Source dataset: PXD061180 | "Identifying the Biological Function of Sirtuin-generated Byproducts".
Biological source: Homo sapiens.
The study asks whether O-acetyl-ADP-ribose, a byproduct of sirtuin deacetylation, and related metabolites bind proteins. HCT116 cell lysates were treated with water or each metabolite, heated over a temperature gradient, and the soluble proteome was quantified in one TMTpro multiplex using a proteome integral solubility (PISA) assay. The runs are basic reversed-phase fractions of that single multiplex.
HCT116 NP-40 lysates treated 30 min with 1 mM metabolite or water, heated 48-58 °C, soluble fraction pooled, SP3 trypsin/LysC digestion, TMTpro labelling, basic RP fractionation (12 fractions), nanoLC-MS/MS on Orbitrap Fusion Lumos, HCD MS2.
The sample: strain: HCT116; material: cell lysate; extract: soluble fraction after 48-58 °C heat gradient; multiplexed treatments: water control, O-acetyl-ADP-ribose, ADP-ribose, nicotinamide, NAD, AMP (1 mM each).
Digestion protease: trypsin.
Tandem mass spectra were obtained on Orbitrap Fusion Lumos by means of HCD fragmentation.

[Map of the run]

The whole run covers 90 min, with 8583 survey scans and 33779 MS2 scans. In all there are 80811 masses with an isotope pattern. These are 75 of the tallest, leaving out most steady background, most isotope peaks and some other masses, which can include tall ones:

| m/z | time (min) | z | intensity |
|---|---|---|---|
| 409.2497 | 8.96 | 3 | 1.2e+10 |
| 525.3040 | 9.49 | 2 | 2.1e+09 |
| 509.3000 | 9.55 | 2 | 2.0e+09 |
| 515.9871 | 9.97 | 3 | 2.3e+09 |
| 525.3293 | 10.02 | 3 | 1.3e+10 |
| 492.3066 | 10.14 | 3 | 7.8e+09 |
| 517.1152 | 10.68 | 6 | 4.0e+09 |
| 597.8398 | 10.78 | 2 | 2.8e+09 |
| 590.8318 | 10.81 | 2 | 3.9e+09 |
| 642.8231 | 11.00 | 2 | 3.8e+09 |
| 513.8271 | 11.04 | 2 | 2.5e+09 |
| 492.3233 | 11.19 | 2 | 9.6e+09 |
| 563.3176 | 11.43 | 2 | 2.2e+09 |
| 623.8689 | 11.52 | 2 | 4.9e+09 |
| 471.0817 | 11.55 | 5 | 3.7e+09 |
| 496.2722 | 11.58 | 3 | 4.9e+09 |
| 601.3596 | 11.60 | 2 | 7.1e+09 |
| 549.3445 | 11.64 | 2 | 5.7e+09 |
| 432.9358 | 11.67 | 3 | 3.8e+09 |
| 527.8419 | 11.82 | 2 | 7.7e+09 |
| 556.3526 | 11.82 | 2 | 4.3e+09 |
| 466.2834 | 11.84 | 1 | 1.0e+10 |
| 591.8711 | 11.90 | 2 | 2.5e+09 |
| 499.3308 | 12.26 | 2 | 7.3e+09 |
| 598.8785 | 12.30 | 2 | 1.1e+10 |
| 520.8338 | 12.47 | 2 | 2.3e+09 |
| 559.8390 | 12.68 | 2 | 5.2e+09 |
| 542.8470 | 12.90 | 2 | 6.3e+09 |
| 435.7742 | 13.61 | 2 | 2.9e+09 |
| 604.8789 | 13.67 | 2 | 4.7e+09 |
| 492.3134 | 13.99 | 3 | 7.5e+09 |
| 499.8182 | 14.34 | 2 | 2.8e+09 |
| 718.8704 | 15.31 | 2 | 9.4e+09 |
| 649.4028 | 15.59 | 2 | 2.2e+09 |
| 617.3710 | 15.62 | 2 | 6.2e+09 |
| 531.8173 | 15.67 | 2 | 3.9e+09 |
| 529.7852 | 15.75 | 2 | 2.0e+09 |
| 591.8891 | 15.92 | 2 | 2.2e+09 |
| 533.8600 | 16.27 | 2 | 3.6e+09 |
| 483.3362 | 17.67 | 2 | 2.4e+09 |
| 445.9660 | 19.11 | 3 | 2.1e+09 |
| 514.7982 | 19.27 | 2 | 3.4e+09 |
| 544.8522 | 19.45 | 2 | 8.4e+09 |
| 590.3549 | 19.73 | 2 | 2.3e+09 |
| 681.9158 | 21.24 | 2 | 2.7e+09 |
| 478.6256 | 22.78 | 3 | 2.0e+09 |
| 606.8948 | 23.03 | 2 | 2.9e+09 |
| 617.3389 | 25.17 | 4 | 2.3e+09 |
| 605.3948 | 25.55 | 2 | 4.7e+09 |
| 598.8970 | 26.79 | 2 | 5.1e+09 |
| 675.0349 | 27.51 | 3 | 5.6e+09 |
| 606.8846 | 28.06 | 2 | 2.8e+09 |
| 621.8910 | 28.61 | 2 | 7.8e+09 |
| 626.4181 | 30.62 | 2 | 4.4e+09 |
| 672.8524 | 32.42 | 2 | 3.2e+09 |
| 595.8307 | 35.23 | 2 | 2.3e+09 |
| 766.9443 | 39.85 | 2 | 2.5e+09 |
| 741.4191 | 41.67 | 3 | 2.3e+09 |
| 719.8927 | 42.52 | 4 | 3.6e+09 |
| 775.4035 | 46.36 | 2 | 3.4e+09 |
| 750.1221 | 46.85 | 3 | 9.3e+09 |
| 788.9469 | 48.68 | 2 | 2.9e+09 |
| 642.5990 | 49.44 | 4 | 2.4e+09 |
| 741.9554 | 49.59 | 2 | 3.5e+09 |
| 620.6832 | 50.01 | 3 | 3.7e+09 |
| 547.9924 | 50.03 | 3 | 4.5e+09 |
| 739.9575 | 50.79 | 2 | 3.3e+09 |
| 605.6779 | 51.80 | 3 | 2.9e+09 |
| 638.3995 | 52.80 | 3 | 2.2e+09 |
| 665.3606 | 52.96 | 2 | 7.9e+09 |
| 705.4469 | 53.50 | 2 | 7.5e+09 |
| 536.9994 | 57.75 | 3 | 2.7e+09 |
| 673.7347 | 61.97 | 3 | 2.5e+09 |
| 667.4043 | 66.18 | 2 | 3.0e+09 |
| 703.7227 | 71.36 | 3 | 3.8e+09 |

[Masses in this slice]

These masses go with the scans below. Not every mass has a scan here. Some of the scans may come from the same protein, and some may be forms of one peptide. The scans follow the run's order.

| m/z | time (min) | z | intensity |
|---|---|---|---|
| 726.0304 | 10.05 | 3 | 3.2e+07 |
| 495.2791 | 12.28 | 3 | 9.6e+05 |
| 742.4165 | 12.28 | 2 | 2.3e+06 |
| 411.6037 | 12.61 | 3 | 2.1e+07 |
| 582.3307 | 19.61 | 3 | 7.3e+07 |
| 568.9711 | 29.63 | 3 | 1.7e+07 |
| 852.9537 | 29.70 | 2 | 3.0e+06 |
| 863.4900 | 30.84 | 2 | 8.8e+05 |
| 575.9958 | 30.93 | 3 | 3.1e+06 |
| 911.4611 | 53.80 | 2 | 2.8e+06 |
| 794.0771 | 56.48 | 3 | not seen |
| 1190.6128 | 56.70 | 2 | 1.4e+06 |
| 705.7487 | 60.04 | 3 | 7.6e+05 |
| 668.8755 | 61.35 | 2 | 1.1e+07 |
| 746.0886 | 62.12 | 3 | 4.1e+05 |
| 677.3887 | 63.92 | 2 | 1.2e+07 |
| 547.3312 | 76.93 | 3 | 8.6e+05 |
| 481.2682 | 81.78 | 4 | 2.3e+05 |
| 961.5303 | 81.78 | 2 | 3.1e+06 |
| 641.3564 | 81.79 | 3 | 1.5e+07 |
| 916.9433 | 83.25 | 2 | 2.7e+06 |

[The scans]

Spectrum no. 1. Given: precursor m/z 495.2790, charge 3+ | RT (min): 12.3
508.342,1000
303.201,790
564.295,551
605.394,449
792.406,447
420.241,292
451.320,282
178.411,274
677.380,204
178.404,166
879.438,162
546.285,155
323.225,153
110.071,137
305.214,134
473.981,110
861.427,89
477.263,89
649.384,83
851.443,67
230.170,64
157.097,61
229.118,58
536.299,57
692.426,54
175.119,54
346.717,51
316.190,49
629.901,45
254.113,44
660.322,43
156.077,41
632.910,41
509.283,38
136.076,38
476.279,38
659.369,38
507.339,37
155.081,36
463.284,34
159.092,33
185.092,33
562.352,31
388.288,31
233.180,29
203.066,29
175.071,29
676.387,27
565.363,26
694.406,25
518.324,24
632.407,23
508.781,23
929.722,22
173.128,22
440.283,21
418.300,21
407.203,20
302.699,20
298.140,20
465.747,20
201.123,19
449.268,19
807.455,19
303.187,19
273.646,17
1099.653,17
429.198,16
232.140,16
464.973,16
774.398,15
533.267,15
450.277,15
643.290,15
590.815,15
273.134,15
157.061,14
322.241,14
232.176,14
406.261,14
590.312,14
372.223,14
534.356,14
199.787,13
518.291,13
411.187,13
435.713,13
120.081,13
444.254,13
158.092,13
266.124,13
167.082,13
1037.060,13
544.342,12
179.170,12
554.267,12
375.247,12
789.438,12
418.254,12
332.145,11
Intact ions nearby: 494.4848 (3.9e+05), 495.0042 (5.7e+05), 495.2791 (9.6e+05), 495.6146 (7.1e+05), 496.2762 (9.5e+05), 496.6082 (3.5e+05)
Marked peaks:
- 451.320: y1+ +K(tmtpro)
- 508.342: y2+ +G
- 605.394: y3+ +P
- 303.201: y3++
- 692.426: y4+ +S
- 346.717: y4++
- 807.455: y5+ +D
- 420.241: b1+ +(tmtpro)-N(deam)
- 477.263: b2+ +G
- 564.295: b3+ +S
- 677.380: b4+ +L
- 792.406: b5+ +D
- 879.438: b6+ +S
- 789.438: y5-H2O+
- 546.285: b3-H2O+
- 659.369: b4-H2O+
- 774.398: b5-H2O+
- 861.427: b6-H2O+
- 449.268: a2+
- 536.299: a3+
- 649.384: a4+
- 851.443: a6+
- 155.081: int PG
- 157.097: int SP-CO
- 167.082: int SP-H2O
- 173.128: int SL-CO
- 175.071: int DS-CO
- 185.092: int SP
- 201.123: int SL
- 203.066: int DS
- 229.118: int LD
- 305.214: intact tag
Top candidate: (tmtpro)-N(deam)GSLDSPGK(tmtpro)
Confidence: 0.99
Protein: Nuclear migration protein nudC (NUDC, Q9Y266)

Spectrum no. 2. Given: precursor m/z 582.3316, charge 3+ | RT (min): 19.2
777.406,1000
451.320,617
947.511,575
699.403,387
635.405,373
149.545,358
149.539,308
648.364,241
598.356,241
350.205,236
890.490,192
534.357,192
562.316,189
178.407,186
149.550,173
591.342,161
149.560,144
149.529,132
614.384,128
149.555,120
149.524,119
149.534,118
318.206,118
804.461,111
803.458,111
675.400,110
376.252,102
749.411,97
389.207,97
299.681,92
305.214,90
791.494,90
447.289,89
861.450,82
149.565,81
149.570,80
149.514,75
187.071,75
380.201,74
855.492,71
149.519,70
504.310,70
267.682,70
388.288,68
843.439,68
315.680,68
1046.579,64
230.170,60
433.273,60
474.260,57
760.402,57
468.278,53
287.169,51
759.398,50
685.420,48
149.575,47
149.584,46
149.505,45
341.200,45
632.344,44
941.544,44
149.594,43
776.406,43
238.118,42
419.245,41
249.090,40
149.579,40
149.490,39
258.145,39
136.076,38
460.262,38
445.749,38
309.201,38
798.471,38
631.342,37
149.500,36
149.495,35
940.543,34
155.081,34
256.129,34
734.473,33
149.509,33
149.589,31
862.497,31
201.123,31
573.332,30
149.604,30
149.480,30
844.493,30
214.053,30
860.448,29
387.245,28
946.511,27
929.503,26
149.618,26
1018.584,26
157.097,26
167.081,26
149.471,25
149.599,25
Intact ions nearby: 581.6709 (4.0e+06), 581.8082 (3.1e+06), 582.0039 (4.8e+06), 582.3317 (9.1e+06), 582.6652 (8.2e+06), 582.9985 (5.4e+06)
Marked peaks:
- 451.320: y1+ +K(tmtpro)
- 598.356: y2+ +M(ox)
- 299.681: y2++
- 699.403: y3+ +T
- 350.205: y3++
- 798.471: y4+ +V
- 855.492: y5+ +G
- 376.252: b1+ +(tmtpro)-A
- 447.289: b2+ +A
- 504.310: b3+ +G
- 591.342: b4+ +S
- 648.364: b5+ +G
- 777.406: b6+ +E
- 890.490: b7+ +L
- 947.511: b8+ +G
- 1046.579: b9+ +V
- 534.357: y2-CH4SO+
- 267.682: y2-CH4SO++
- 635.405: y3-CH4SO+
- 318.206: y3-CH4SO++
- 341.200: y3-H2O++
- 734.473: y4-CH4SO+
- 791.494: y5-CH4SO+
- 419.245: y5-H2O++
- 573.332: b4-H2O+
- 759.398: b6-H2O+
- 929.503: b8-H2O+
- 749.411: a6+
- 862.497: a7+
- 1018.584: a9+
- 157.097: int GV
- 187.071: int GE
- 201.123: int VT
- 249.090: int TM(ox)
- 258.145: int GVT
- 305.214: intact tag
Top candidate: (tmtpro)-AAGSGELGVTM(ox)K(tmtpro)
Confidence: 0.99
Protein: Filamin-B (FLNB, O75369)

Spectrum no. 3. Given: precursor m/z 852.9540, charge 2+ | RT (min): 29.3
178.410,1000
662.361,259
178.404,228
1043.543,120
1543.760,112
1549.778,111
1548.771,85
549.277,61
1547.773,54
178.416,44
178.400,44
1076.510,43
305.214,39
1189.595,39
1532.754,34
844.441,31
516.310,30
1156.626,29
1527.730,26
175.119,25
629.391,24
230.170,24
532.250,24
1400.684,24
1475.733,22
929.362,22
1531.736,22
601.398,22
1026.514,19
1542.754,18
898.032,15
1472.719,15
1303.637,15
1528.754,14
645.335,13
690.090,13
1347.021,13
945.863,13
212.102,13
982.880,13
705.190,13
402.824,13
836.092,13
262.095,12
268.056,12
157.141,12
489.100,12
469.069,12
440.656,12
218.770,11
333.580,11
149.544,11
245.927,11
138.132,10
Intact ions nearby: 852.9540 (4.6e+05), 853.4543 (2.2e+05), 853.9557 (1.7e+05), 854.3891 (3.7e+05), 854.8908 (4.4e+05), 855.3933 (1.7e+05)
Marked peaks:
- 175.119: y1+ +R
- 549.277: y4+ +PNY
- 662.361: y5+ +L
- 1076.510: y10+
- 1189.595: y11+ +L
- 1303.637: y12+ +N
- 516.310: b2+ +(tmtpro)-PN
- 629.391: b3+ +L
- 1043.543: b8+
- 1156.626: b9+ +L
- 532.250: y4-NH3+
- 645.335: y5-NH3+
- 1026.514: b8-NH3+
- 601.398: a3+
- 844.441: precursor-NH3++
- 305.214: intact tag
Top candidate: (tmtpro)-PNLGNGADLPNYR
Confidence: 0.99
Protein: Nuclear migration protein nudC (NUDC, Q9Y266)

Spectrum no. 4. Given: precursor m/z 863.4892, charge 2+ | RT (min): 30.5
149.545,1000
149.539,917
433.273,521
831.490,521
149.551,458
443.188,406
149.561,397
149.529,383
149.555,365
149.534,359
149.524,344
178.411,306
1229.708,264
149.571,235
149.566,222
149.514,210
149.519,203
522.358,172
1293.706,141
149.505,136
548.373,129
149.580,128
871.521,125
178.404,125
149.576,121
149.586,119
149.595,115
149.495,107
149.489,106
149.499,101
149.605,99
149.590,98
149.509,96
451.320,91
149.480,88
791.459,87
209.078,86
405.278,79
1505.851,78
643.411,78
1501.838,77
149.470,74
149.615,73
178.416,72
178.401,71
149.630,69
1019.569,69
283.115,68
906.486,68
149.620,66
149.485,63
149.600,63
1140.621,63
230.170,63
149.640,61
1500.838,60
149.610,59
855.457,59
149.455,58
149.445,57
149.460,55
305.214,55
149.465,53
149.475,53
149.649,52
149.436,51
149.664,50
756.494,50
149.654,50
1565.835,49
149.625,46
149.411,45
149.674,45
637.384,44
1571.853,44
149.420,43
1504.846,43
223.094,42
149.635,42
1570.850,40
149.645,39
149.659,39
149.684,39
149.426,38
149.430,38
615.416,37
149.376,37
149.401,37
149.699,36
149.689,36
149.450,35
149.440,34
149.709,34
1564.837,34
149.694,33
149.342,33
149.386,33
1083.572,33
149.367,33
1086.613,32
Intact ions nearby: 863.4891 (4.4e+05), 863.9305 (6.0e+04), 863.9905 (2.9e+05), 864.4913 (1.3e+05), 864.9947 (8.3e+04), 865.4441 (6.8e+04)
Marked peaks:
- 451.320: y1+ +K(tmtpro)
- 522.358: y2+ +A
- 637.384: y3+ +D
- 855.457: y5+ +AM(ox)
- 1083.572: y7+ +LD
- 1293.706: y9+ +PI
- 433.273: b1+ +(tmtpro)-Q
- 643.411: b3+ +PI
- 756.494: b4+ +L
- 871.521: b5+ +D
- 791.459: y5-CH4SO+
- 906.486: y6-CH4SO+
- 1019.569: y7-CH4SO+
- 1229.708: y9-CH4SO+
- 1140.621: b8-CH4SO+
- 405.278: a1+
- 615.416: a3+
- 831.490: precursor-CH4SO++
- 305.214: intact tag
Top candidate: (tmtpro)-QPILDAM(ox)DAK(tmtpro)
Confidence: 0.90
Protein: Serine/threonine-protein kinase 3 (STK3, Q13188)

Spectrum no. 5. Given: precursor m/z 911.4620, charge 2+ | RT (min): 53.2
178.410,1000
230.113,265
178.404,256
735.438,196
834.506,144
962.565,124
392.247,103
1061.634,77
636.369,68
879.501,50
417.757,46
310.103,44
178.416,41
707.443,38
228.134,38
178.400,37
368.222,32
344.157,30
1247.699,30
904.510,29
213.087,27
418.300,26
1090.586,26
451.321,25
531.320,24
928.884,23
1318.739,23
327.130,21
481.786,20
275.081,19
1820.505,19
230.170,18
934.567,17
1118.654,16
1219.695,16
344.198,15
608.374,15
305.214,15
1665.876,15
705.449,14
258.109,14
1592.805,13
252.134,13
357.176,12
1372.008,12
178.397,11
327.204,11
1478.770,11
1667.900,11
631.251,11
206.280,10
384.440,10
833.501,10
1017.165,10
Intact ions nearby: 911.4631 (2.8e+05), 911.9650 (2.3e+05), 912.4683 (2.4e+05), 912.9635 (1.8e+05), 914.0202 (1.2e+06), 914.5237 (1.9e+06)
Marked peaks:
- 230.113: y2+ +PN
- 344.157: y3+ +N
- 392.247: b1+ +(tmtpro)-S
- 636.369: b3+ +PF
- 735.438: b4+ +V
- 834.506: b5+ +V
- 962.565: b6+ +Q
- 1061.634: b7+ +V
- 1118.654: b8+ +G
- 1247.699: b9+ +E
- 1318.739: b10+ +A
- 1478.770: b11+ +C(cam)
- 1592.805: b12+ +N
- 213.087: y2-NH3+
- 327.130: y3-NH3+
- 608.374: a3+
- 707.443: a4+
- 934.567: a6+
- 258.109: int GEA
- 327.204: int VVQ
- 344.198: int PFV
- 357.176: int VGEA
- 305.214: intact tag
Top candidate: (tmtpro)-SPFVVQVGEAC(cam)NPN
Confidence: 0.99
Protein: Filamin-B (FLNB, O75369)

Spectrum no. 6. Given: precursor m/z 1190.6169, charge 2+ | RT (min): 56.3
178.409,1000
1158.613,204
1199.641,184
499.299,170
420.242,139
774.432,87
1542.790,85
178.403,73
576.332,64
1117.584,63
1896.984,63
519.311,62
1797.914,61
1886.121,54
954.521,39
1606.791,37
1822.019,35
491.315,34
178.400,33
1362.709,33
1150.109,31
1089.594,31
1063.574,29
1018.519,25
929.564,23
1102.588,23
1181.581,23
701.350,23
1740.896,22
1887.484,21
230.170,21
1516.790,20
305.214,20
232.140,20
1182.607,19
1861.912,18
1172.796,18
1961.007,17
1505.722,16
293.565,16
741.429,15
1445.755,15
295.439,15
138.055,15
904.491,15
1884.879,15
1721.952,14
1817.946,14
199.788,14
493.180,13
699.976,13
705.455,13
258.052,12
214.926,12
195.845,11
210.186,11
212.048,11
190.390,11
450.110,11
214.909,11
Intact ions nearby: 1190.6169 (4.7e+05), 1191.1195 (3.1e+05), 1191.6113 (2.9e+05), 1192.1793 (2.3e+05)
Marked peaks:
- 232.140: y2+ +GR
- 499.299: y5+ +PGI
- 741.429: y7+ +LE
- 904.491: y8+ +Y
- 1102.588: y10+ +PT
- 1199.641: y11+ +P
- 1362.709: y12+ +Y
- 1606.791: y14+ +PM(ox)
- 1861.912: y17+ +GPT
- 420.242: b1+ +(tmtpro)-D
- 519.311: b2+ +V
- 576.332: b3+ +G
- 774.432: b5+ +PT
- 1018.519: b7+ +PM(ox)
- 1181.581: b8+ +Y
- 1182.607: y11-NH3+
- 1542.790: y14-CH4SO+
- 1740.896: y16-CH4SO+
- 1797.914: y17-CH4SO+
- 1896.984: y18-CH4SO+
- 954.521: b7-CH4SO+
- 1117.584: b8-CH4SO+
- 491.315: a2+
- 1158.613: precursor-CH4SO++
- 701.350: int PPTYLE
- 305.214: intact tag
Top candidate: (tmtpro)-DVGPTPM(ox)YPPTYLEPGIGR
Confidence: 0.99
Protein: LIM domain-binding protein 1 (LDB1, Q86U70)

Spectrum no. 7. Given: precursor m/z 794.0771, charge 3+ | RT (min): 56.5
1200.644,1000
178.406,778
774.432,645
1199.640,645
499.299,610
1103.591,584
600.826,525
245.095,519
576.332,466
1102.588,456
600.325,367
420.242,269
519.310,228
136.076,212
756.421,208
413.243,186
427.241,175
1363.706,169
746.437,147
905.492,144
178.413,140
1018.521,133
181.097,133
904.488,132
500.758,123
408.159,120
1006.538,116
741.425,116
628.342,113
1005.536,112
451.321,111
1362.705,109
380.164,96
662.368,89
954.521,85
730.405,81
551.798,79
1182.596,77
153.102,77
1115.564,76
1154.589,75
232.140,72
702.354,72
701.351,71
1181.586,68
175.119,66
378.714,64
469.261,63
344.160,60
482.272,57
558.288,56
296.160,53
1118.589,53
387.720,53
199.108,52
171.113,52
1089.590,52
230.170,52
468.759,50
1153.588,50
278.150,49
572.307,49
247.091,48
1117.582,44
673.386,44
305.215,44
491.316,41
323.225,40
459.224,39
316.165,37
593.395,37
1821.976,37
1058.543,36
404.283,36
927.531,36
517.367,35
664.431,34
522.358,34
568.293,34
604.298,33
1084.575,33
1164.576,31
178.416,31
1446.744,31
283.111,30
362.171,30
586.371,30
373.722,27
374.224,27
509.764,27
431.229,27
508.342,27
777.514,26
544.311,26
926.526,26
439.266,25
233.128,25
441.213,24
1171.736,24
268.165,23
The same neutral mass as scan 6, at another charge and at about the same time. Recurring here: scan 6's b8+, y2+, y5+, y7+, y8+, y10+, y11+ and y12+.
Marked peaks:
- 175.119: y1+ +R
- 232.140: y2+ +G
- 499.299: y5+ +PGI
- 628.342: y6+ +E
- 741.425: y7+ +L
- 904.488: y8+ +Y
- 1005.536: y9+ +T
- 1102.588: y10+ +P
- 551.798: y10++
- 1199.640: y11+ +P
- 600.325: y11++
- 1362.705: y12+ +Y
- 420.242: b1+ +(tmtpro)-D
- 519.310: b2+ +V
- 576.332: b3+ +G
- 673.386: b4+ +P
- 774.432: b5+ +T
- 1018.521: b7+ +PM(ox)
- 1181.586: b8+ +Y
- 482.272: y5-NH3+
- 1084.575: y10-H2O+
- 756.421: b5-H2O+
- 954.521: b7-CH4SO+
- 1117.582: b8-CH4SO+
- 491.316: a2+
- 746.437: a5+
- 1153.588: a8+
- 171.113: int GI
- 181.097: int PT-H2O
- 199.108: int PT
- 245.095: int PM(ox)
- 268.165: int PGI
- 278.150: int PTP-H2O
- 296.160: int PTP
- 344.160: int PTY-H2O
- 362.171: int PTY
- 408.159: int PM(ox)Y
- 459.224: int YPPT
- 572.307: int PPTYL
- 604.298: int PTYLE
- 701.351: int PPTYLE
- 136.076: imm(Y)
- 305.215: intact tag
- 600.826: y11++ M+1
- 905.492: y8+ M+1
- 1006.538: y9+ M+1
- 1103.591: y10+ M+1
- 1118.589: b8-CH4SO+ M+1
- 1182.596: b8+ M+1
- 1363.706: y12+ M+1
Top candidate: (tmtpro)-DVGPTPM(ox)YPPTYLEPGIGR
Confidence: 0.99
Protein: LIM domain-binding protein 1 (LDB1, Q86U70)

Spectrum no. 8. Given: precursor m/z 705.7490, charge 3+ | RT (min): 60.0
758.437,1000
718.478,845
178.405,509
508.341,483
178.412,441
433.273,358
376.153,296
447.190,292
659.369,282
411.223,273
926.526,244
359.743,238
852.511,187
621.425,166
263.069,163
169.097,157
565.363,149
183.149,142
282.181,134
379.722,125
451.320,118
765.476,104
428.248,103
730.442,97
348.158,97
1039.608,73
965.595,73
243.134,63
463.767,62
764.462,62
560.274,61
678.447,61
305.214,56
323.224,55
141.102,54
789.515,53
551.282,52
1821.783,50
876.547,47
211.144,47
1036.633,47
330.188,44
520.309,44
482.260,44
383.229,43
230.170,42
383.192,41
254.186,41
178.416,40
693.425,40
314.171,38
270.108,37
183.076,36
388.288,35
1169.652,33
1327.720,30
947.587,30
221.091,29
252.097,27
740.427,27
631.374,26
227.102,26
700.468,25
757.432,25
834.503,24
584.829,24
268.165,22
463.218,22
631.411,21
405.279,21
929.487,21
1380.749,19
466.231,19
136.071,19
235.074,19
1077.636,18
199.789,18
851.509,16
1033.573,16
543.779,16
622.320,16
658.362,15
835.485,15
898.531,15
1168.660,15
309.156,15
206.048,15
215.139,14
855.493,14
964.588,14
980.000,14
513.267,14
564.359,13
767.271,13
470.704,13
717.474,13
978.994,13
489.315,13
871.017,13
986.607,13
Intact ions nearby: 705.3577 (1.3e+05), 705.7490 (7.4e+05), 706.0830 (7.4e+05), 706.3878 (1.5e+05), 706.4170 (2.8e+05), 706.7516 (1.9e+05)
Marked peaks:
- 451.320: y1+ +K(tmtpro)
- 508.341: y2+ +G
- 621.425: y3+ +L
- 718.478: y4+ +P
- 359.743: y4++
- 789.515: y5+ +A
- 876.547: y6+ +S
- 947.587: y7+ +A
- 433.273: b1+ +(tmtpro)-Q
- 659.369: b3+ +PE
- 758.437: b4+ +V
- 855.493: b5+ +P
- 926.526: b6+ +A
- 1039.608: b7+ +L
- 1168.660: b8+ +E
- 700.468: y4-H2O+
- 740.427: b4-H2O+
- 405.279: a1+
- 631.374: a3+
- 730.442: a4+
- 898.531: a6+
- 141.102: int PA-CO
- 169.097: int PA
- 183.149: int PL-CO
- 211.144: int PL
- 215.139: int LE-CO
- 227.102: int PE
- 243.134: int LE
- 268.165: int VPA
- 282.181: int PAL
- 314.171: int ALE
- 411.223: int PALE
- 482.260: int PALEA
- 305.214: intact tag
Top candidate: (tmtpro)-QPEVPALEASAPLGK(tmtpro)
Confidence: 0.99
Protein: Putative monooxygenase p33MONOX (KIAA1191, Q96A73)

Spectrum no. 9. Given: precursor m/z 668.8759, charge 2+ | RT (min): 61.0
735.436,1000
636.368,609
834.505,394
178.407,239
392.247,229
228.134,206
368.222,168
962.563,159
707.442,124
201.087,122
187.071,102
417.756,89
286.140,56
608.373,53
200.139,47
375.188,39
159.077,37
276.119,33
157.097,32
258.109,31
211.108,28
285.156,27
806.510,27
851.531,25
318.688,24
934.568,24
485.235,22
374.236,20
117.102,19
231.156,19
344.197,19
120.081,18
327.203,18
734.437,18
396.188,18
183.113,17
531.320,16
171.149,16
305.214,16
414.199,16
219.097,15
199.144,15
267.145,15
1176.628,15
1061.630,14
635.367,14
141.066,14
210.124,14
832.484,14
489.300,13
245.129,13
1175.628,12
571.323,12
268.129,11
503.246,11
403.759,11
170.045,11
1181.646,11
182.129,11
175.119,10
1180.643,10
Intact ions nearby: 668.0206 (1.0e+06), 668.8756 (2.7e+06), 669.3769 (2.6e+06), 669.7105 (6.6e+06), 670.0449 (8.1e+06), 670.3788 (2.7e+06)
Relative to scan 5, the neutral mass is about 485.17 Da lighter. Shared peaks include scan 5's b1+, b3+, b4+, b5+, b6+ and b7+.
Marked peaks:
- 219.097: y2+ +EA
- 276.119: y3+ +G
- 375.188: y4+ +V
- 503.246: y5+ +Q
- 392.247: b1+ +(tmtpro)-S
- 489.300: b2+ +P
- 636.368: b3+ +F
- 735.436: b4+ +V
- 834.505: b5+ +V
- 962.563: b6+ +Q
- 1061.630: b7+ +V
- 201.087: y2-H2O+
- 258.109: y3-H2O+
- 485.235: y5-H2O+
- 608.373: a3+
- 707.442: a4+
- 806.510: a5+
- 934.568: a6+
- 157.097: int VG
- 159.077: int GE-CO
- 171.149: int VV-CO
- 187.071: int GE
- 199.144: int VV
- 200.139: int VQ-CO
- 228.134: int VQ
- 245.129: int PF
- 268.129: int VGE-H2O
- 285.156: int QVG
- 286.140: int VGE
- 327.203: int VVQ
- 344.197: int PFV
- 414.199: int QVGE
- 571.323: int PFVVQ
- 120.081: imm(F)
- 305.214: intact tag
Top candidate: (tmtpro)-SPFVVQVGEA
Confidence: 0.99
Protein: Filamin-B (FLNB, O75369)

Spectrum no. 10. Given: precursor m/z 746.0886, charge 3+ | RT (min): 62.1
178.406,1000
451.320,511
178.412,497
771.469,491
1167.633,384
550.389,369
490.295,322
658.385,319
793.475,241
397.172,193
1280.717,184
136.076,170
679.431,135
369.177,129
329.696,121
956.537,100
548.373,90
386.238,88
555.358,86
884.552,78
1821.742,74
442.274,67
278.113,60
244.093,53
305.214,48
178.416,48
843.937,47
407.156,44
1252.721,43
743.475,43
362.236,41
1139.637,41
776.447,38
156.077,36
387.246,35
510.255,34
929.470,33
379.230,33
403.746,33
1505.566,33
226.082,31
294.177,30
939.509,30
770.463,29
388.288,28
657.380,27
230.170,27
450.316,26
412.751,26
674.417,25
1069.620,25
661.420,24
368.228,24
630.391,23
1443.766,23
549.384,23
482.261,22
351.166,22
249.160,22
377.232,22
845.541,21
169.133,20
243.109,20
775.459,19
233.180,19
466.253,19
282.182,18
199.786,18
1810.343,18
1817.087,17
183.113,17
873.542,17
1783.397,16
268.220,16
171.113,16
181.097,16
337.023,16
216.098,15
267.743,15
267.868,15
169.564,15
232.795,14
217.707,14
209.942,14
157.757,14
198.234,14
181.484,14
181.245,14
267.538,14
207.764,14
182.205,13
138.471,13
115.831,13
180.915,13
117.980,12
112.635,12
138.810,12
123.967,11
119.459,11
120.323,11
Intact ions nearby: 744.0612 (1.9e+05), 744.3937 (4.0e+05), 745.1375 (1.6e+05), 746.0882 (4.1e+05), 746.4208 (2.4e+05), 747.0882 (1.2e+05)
Marked peaks:
- 451.320: y1+ +K(tmtpro)
- 550.389: y2+ +V
- 679.431: y3+ +E
- 793.475: y4+ +N
- 956.537: y5+ +Y
- 1069.620: y6+ +L
- 362.236: b1+ +(tmtpro)-G
- 490.295: b2+ +Q
- 658.385: b4+ +PA
- 771.469: b5+ +I
- 884.552: b6+ +I
- 1167.633: b9+ +D(-h2o)GE
- 1280.717: b10+ +L
- 661.420: y3-H2O+
- 775.459: y4-H2O+
- 776.447: y4-NH3+
- 939.509: y5-NH3+
- 630.391: a4+
- 743.475: a5+
- 1139.637: a9+
- 1252.721: a10+
- 216.098: int NE-CO
- 226.082: int NE-H2O
- 244.093: int NE
- 278.113: int YN
- 282.182: int PAI
- 397.172: int ID(-h2o)GE
- 407.156: int YNE
- 136.076: imm(Y)
- 305.214: intact tag
Top candidate: (tmtpro)-GQPAIID(-h2o)GELYNEVK(tmtpro)
Confidence: 0.45
Alternatives: (tmtpro)-GQPAIIDGE(-h2o)LYNEVK(tmtpro) (0.40)
Positional isomers that this scan does not fully resolve.
Protein: Nuclear migration protein nudC (NUDC, Q9Y266)

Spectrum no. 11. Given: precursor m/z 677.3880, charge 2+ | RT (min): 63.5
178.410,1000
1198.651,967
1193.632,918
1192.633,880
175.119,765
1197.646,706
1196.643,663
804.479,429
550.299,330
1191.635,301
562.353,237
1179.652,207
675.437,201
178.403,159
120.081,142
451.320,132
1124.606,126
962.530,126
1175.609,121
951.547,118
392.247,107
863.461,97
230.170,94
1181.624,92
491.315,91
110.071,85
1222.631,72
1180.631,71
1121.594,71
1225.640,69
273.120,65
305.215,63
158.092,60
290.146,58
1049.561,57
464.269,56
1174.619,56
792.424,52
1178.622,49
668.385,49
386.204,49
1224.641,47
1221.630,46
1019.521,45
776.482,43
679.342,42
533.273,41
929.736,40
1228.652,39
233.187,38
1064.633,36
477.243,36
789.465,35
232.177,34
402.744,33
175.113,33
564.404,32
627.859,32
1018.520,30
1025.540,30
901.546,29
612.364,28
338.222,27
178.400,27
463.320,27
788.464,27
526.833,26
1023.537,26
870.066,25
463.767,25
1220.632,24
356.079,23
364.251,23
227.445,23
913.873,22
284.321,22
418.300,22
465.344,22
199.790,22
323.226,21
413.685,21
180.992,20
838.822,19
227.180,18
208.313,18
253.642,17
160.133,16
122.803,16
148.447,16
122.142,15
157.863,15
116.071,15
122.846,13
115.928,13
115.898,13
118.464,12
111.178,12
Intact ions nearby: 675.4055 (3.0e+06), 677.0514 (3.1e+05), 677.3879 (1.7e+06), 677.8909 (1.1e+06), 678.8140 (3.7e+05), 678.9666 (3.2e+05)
Marked peaks:
- 175.119: y1+ +R
- 290.146: y2+ +D
- 550.299: y4+ +FL
- 679.342: y5+ +E
- 792.424: y6+ +L
- 863.461: y7+ +A
- 962.530: y8+ +V
- 392.247: b1+ +(tmtpro)-S
- 491.315: b2+ +V
- 562.353: b3+ +A
- 675.437: b4+ +L
- 804.479: b5+ +E
- 951.547: b6+ +F
- 1064.633: b7+ +L
- 1179.652: b8+ +D
- 158.092: y1-NH3+
- 273.120: y2-NH3+
- 386.204: y3-NH3+
- 533.273: y4-NH3+
- 364.251: a1+
- 463.320: a2+
- 776.482: a5+
- 668.385: precursor-H2O++
- 120.081: imm(F)
- 305.215: intact tag
Top candidate: (tmtpro)-SVALEFLDR
Confidence: 0.99
Protein: Filamin-B (FLNB, O75369) (or a close relative)

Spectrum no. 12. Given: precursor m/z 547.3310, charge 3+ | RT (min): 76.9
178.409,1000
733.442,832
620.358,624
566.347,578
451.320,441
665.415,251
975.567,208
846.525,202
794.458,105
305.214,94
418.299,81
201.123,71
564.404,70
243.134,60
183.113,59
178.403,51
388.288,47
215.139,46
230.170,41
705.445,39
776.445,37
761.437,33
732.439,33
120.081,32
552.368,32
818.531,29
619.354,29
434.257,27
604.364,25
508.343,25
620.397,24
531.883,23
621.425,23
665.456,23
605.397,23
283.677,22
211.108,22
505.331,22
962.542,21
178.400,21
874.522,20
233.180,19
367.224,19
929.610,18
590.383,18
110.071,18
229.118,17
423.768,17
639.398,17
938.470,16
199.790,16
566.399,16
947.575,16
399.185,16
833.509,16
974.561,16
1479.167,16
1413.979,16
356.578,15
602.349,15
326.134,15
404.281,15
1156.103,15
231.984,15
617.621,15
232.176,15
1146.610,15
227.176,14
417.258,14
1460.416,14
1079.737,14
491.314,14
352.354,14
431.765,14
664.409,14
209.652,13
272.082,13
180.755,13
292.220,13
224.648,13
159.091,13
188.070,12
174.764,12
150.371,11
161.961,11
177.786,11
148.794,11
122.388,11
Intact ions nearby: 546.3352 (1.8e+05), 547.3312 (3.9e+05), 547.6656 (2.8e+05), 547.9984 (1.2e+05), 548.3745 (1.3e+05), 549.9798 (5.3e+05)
Marked peaks:
- 451.320: y1+ +K(tmtpro)
- 566.347: y2+ +D
- 283.677: y2++
- 665.415: y3+ +V
- 794.458: y4+ +E
- 418.299: b1+ +(tmtpro)-L
- 505.331: b2+ +S
- 620.358: b3+ +D
- 733.442: b4+ +L
- 846.525: b5+ +L
- 975.567: b6+ +E
- 776.445: y4-H2O+
- 602.349: b3-H2O+
- 705.445: a4+
- 818.531: a5+
- 947.575: a6+
- 201.123: int DL-CO
- 215.139: int LE-CO
- 227.176: int LL
- 229.118: int DL
- 243.134: int LE
- 305.214: intact tag
Top candidate: (tmtpro)-LSDLLEVDK(tmtpro)
Confidence: 0.99
Protein: Trafficking protein particle complex subunit 10 (TRAPPC10, P48553)

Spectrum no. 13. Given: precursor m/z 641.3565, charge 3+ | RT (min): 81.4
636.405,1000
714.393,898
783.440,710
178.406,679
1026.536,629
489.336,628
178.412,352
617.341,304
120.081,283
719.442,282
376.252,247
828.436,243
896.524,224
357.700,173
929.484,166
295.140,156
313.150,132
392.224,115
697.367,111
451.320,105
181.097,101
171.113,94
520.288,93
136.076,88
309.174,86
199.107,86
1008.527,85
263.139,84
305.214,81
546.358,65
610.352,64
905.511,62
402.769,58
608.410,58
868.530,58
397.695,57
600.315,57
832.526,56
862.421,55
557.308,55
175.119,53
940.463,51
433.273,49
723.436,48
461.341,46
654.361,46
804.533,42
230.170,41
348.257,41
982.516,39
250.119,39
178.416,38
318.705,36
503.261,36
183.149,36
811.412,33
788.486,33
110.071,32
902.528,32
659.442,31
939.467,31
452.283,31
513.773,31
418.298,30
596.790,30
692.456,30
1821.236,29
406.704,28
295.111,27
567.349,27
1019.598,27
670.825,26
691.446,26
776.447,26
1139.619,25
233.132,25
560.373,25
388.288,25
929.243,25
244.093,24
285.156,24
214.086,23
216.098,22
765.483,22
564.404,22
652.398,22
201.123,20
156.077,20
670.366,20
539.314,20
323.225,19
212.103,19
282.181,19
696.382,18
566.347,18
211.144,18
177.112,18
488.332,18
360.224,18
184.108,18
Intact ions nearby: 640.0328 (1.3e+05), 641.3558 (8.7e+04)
Marked peaks:
- 175.119: y1+ +R
- 520.288: y4+ +PTF
- 617.341: y5+ +P
- 309.174: y5++
- 714.393: y6+ +P
- 357.700: y6++
- 828.436: y7+ +N
- 929.484: y8+ +T
- 1026.536: y9+ +P
- 513.773: y9++
- 1139.619: y10+ +I
- 376.252: b1+ +(tmtpro)-A
- 489.336: b2+ +I
- 636.405: b3+ +F
- 783.440: b4+ +M(ox)
- 896.524: b5+ +I
- 503.261: y4-NH3+
- 600.315: y5-NH3+
- 696.382: y6-H2O+
- 697.367: y6-NH3+
- 811.412: y7-NH3+
- 1008.527: y9-H2O+
- 719.442: b4-CH4SO+
- 832.526: b5-CH4SO+
- 348.257: a1+
- 461.341: a2+
- 608.410: a3+
- 868.530: a5+
- 171.113: int PT-CO
- 181.097: int PT-H2O
- 183.149: int IP-CO
- 184.108: int NP-CO
- 199.107: int PT
- 211.144: int IP
- 212.103: int NP
- 216.098: int TN
- 295.111: int FM(ox)
- 295.140: int PTN-H2O
- 313.150: int PTN
- 120.081: imm(F)
- 305.214: intact tag
Top candidate: (tmtpro)-AIFM(ox)IPTNPPPTFR
Confidence: 0.99
Protein: Serine/threonine-protein kinase 3 (STK3, Q13188) (or a close relative)

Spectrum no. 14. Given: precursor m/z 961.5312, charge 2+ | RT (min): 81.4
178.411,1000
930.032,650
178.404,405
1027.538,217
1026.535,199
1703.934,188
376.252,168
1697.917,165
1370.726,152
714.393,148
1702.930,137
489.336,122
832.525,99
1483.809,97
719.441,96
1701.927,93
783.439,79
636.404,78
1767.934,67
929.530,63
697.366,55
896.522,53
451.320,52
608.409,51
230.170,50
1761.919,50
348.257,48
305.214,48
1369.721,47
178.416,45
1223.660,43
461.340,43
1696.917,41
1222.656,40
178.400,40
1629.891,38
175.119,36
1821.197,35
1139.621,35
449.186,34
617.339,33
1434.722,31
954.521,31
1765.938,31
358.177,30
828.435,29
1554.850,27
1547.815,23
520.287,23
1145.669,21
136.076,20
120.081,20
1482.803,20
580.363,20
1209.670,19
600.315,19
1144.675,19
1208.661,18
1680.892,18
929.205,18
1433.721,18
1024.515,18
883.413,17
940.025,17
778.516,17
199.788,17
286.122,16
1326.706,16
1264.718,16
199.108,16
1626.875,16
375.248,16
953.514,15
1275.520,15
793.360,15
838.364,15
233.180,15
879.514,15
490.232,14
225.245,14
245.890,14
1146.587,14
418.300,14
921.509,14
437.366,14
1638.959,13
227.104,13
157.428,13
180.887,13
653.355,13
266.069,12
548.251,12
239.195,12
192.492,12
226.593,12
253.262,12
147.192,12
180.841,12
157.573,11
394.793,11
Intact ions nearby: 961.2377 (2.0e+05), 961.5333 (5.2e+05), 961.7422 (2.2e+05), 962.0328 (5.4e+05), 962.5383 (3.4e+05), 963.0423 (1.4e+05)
The same neutral mass as scan 13, in a different charge state and at about the same time. Recurring here: scan 13's b5+, y1+, y4+, y5+, y6+, y7+, y9+ and y10+.
Marked peaks:
- 175.119: y1+ +R
- 520.287: y4+ +PTF
- 617.339: y5+ +P
- 714.393: y6+ +P
- 828.435: y7+ +N
- 1026.535: y9+ +PT
- 1139.621: y10+ +I
- 1433.721: y12+ +FM(ox)
- 376.252: b1+ +(tmtpro)-A
- 489.336: b2+ +I
- 636.404: b3+ +F
- 783.439: b4+ +M(ox)
- 896.522: b5+ +I
- 1208.661: b8+ +PTN
- 600.315: y5-NH3+
- 697.366: y6-NH3+
- 1222.656: y11-CH4SO+
- 1369.721: y12-CH4SO+
- 719.441: b4-CH4SO+
- 832.525: b5-CH4SO+
- 1482.803: b11-NH3+
- 348.257: a1+
- 461.340: a2+
- 608.409: a3+
- 929.530: precursor-CH4SO++
- 358.177: int M(ox)IP
- 120.081: imm(F)
- 305.214: intact tag
- 1027.538: y9+ M+1
- 1209.670: b8+ M+1
- 1223.660: y11-CH4SO+ M+1
Top candidate: (tmtpro)-AIFM(ox)IPTNPPPTFR
Confidence: 0.99
Protein: Serine/threonine-protein kinase 3 (STK3, Q13188) (or a close relative)

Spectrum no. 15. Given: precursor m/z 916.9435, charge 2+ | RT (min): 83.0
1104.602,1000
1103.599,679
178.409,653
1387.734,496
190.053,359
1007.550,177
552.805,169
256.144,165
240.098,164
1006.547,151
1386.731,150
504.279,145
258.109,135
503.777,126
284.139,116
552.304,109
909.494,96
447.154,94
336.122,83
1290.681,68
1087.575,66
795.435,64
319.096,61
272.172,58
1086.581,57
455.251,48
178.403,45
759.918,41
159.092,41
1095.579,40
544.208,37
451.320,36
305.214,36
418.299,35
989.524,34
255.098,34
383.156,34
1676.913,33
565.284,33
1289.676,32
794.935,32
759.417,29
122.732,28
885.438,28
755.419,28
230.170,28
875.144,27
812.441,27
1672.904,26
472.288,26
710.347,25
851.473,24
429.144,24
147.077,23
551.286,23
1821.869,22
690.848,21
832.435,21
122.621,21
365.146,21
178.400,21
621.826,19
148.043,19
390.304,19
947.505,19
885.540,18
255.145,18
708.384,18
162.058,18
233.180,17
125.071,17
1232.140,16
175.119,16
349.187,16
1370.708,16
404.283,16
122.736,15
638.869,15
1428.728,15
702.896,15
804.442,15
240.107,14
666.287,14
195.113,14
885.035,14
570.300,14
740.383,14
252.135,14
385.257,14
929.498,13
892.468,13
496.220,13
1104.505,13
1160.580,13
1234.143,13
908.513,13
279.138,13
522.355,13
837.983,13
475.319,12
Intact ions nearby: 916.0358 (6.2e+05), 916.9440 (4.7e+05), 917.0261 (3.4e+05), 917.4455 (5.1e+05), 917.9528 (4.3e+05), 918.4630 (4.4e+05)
Marked peaks:
- 175.119: y1+ +R
- 272.172: y2+ +P
- 385.257: y3+ +L
- 472.288: y4+ +S
- 755.419: y6+ +PW
- 812.441: y7+ +G
- 909.494: y8+ +P
- 455.251: y8++
- 1006.547: y9+ +P
- 503.777: y9++
- 1103.599: y10+ +P
- 552.304: y10++
- 1289.676: y11+ +W
- 1386.731: y12+ +P
- 190.053: b1+ +(ac)-M(ox)
- 319.096: b2+ +E
- 447.154: b3+ +Q
- 544.208: b4+ +P
- 255.145: y2-NH3+
- 892.468: y8-NH3+
- 989.524: y9-NH3+
- 1086.581: y10-NH3+
- 255.098: b2-CH4SO+
- 383.156: b3-CH4SO+
- 429.144: b3-H2O+
- 666.287: b5-CH4SO+
- 162.058: a1+
- 252.135: int PPG
- 349.187: int PPPG
- 159.092: imm(W)
- 504.279: y9++ M+1
- 1007.550: y9+ M+1
- 1087.575: y10-NH3+ M+1
Top candidate: (ac)-M(ox)EQPWPPPGPWSLPR
Confidence: 0.99
Protein: Hsp90 co-chaperone Cdc37-like 1 (CDC37L1, Q7L3B6)

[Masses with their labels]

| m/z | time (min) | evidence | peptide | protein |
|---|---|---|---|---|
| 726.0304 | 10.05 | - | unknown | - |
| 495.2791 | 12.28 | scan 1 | (tmtpro)-N(deam)GSLDSPGK(tmtpro) | NUDC |
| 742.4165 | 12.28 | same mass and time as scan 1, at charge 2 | (tmtpro)-N(deam)GSLDSPGK(tmtpro) | NUDC |
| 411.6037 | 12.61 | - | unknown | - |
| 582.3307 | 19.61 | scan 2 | (tmtpro)-AAGSGELGVTM(ox)K(tmtpro) | FLNB |
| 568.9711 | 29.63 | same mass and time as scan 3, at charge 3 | (tmtpro)-PNLGNGADLPNYR | NUDC |
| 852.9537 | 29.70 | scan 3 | (tmtpro)-PNLGNGADLPNYR | NUDC |
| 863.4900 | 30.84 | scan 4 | (tmtpro)-QPILDAM(ox)DAK(tmtpro) | STK3 |
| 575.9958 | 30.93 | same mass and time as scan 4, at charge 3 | (tmtpro)-QPILDAM(ox)DAK(tmtpro) | STK3 |
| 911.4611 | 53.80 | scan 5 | (tmtpro)-SPFVVQVGEAC(cam)NPN | FLNB |
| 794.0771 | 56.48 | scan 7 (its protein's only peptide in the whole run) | (tmtpro)-DVGPTPM(ox)YPPTYLEPGIGR | LDB1 (rests on one peptide) |
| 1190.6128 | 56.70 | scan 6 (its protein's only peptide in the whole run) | (tmtpro)-DVGPTPM(ox)YPPTYLEPGIGR | LDB1 (rests on one peptide) |
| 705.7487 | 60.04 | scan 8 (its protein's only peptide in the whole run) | (tmtpro)-QPEVPALEASAPLGK(tmtpro) | KIAA1191 (rests on one peptide) |
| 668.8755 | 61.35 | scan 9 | (tmtpro)-SPFVVQVGEA | FLNB |
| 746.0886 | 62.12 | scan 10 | (tmtpro)-GQPAIID(-h2o)GELYNEVK(tmtpro) (site uncertain) | NUDC |
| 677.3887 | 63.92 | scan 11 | (tmtpro)-SVALEFLDR | FLNB (or a close relative) |
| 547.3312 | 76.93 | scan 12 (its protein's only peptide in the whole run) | (tmtpro)-LSDLLEVDK(tmtpro) | TRAPPC10 (rests on one peptide) |
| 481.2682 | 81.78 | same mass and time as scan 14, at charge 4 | (tmtpro)-AIFM(ox)IPTNPPPTFR | STK3 (or a close relative) |
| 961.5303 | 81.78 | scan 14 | (tmtpro)-AIFM(ox)IPTNPPPTFR | STK3 (or a close relative) |
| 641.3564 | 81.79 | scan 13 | (tmtpro)-AIFM(ox)IPTNPPPTFR | STK3 (or a close relative) |
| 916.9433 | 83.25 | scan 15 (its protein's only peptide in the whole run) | (ac)-M(ox)EQPWPPPGPWSLPR | CDC37L1 (rests on one peptide) |

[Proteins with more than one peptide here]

- Scans 1, 3 and 10: 3 peptides of Nuclear migration protein nudC (NUDC, Q9Y266). These scans cover residues 134-142, 161-173 and 213-227 of its 331 residues.
- Scans 2, 5, 9 and 11: 4 peptides of Filamin-B (FLNB, O75369). These scans cover residues 81-89, 440-453 and 481-492 of its 2602 residues. 1 of the peptides could also come from a close relative.
- Scans 4, 13 and 14: 2 peptides of Serine/threonine-protein kinase 3 (STK3, Q13188). These scans cover residues 229-242 and 475-484 of its 491 residues. 1 of the peptides could also come from a close relative.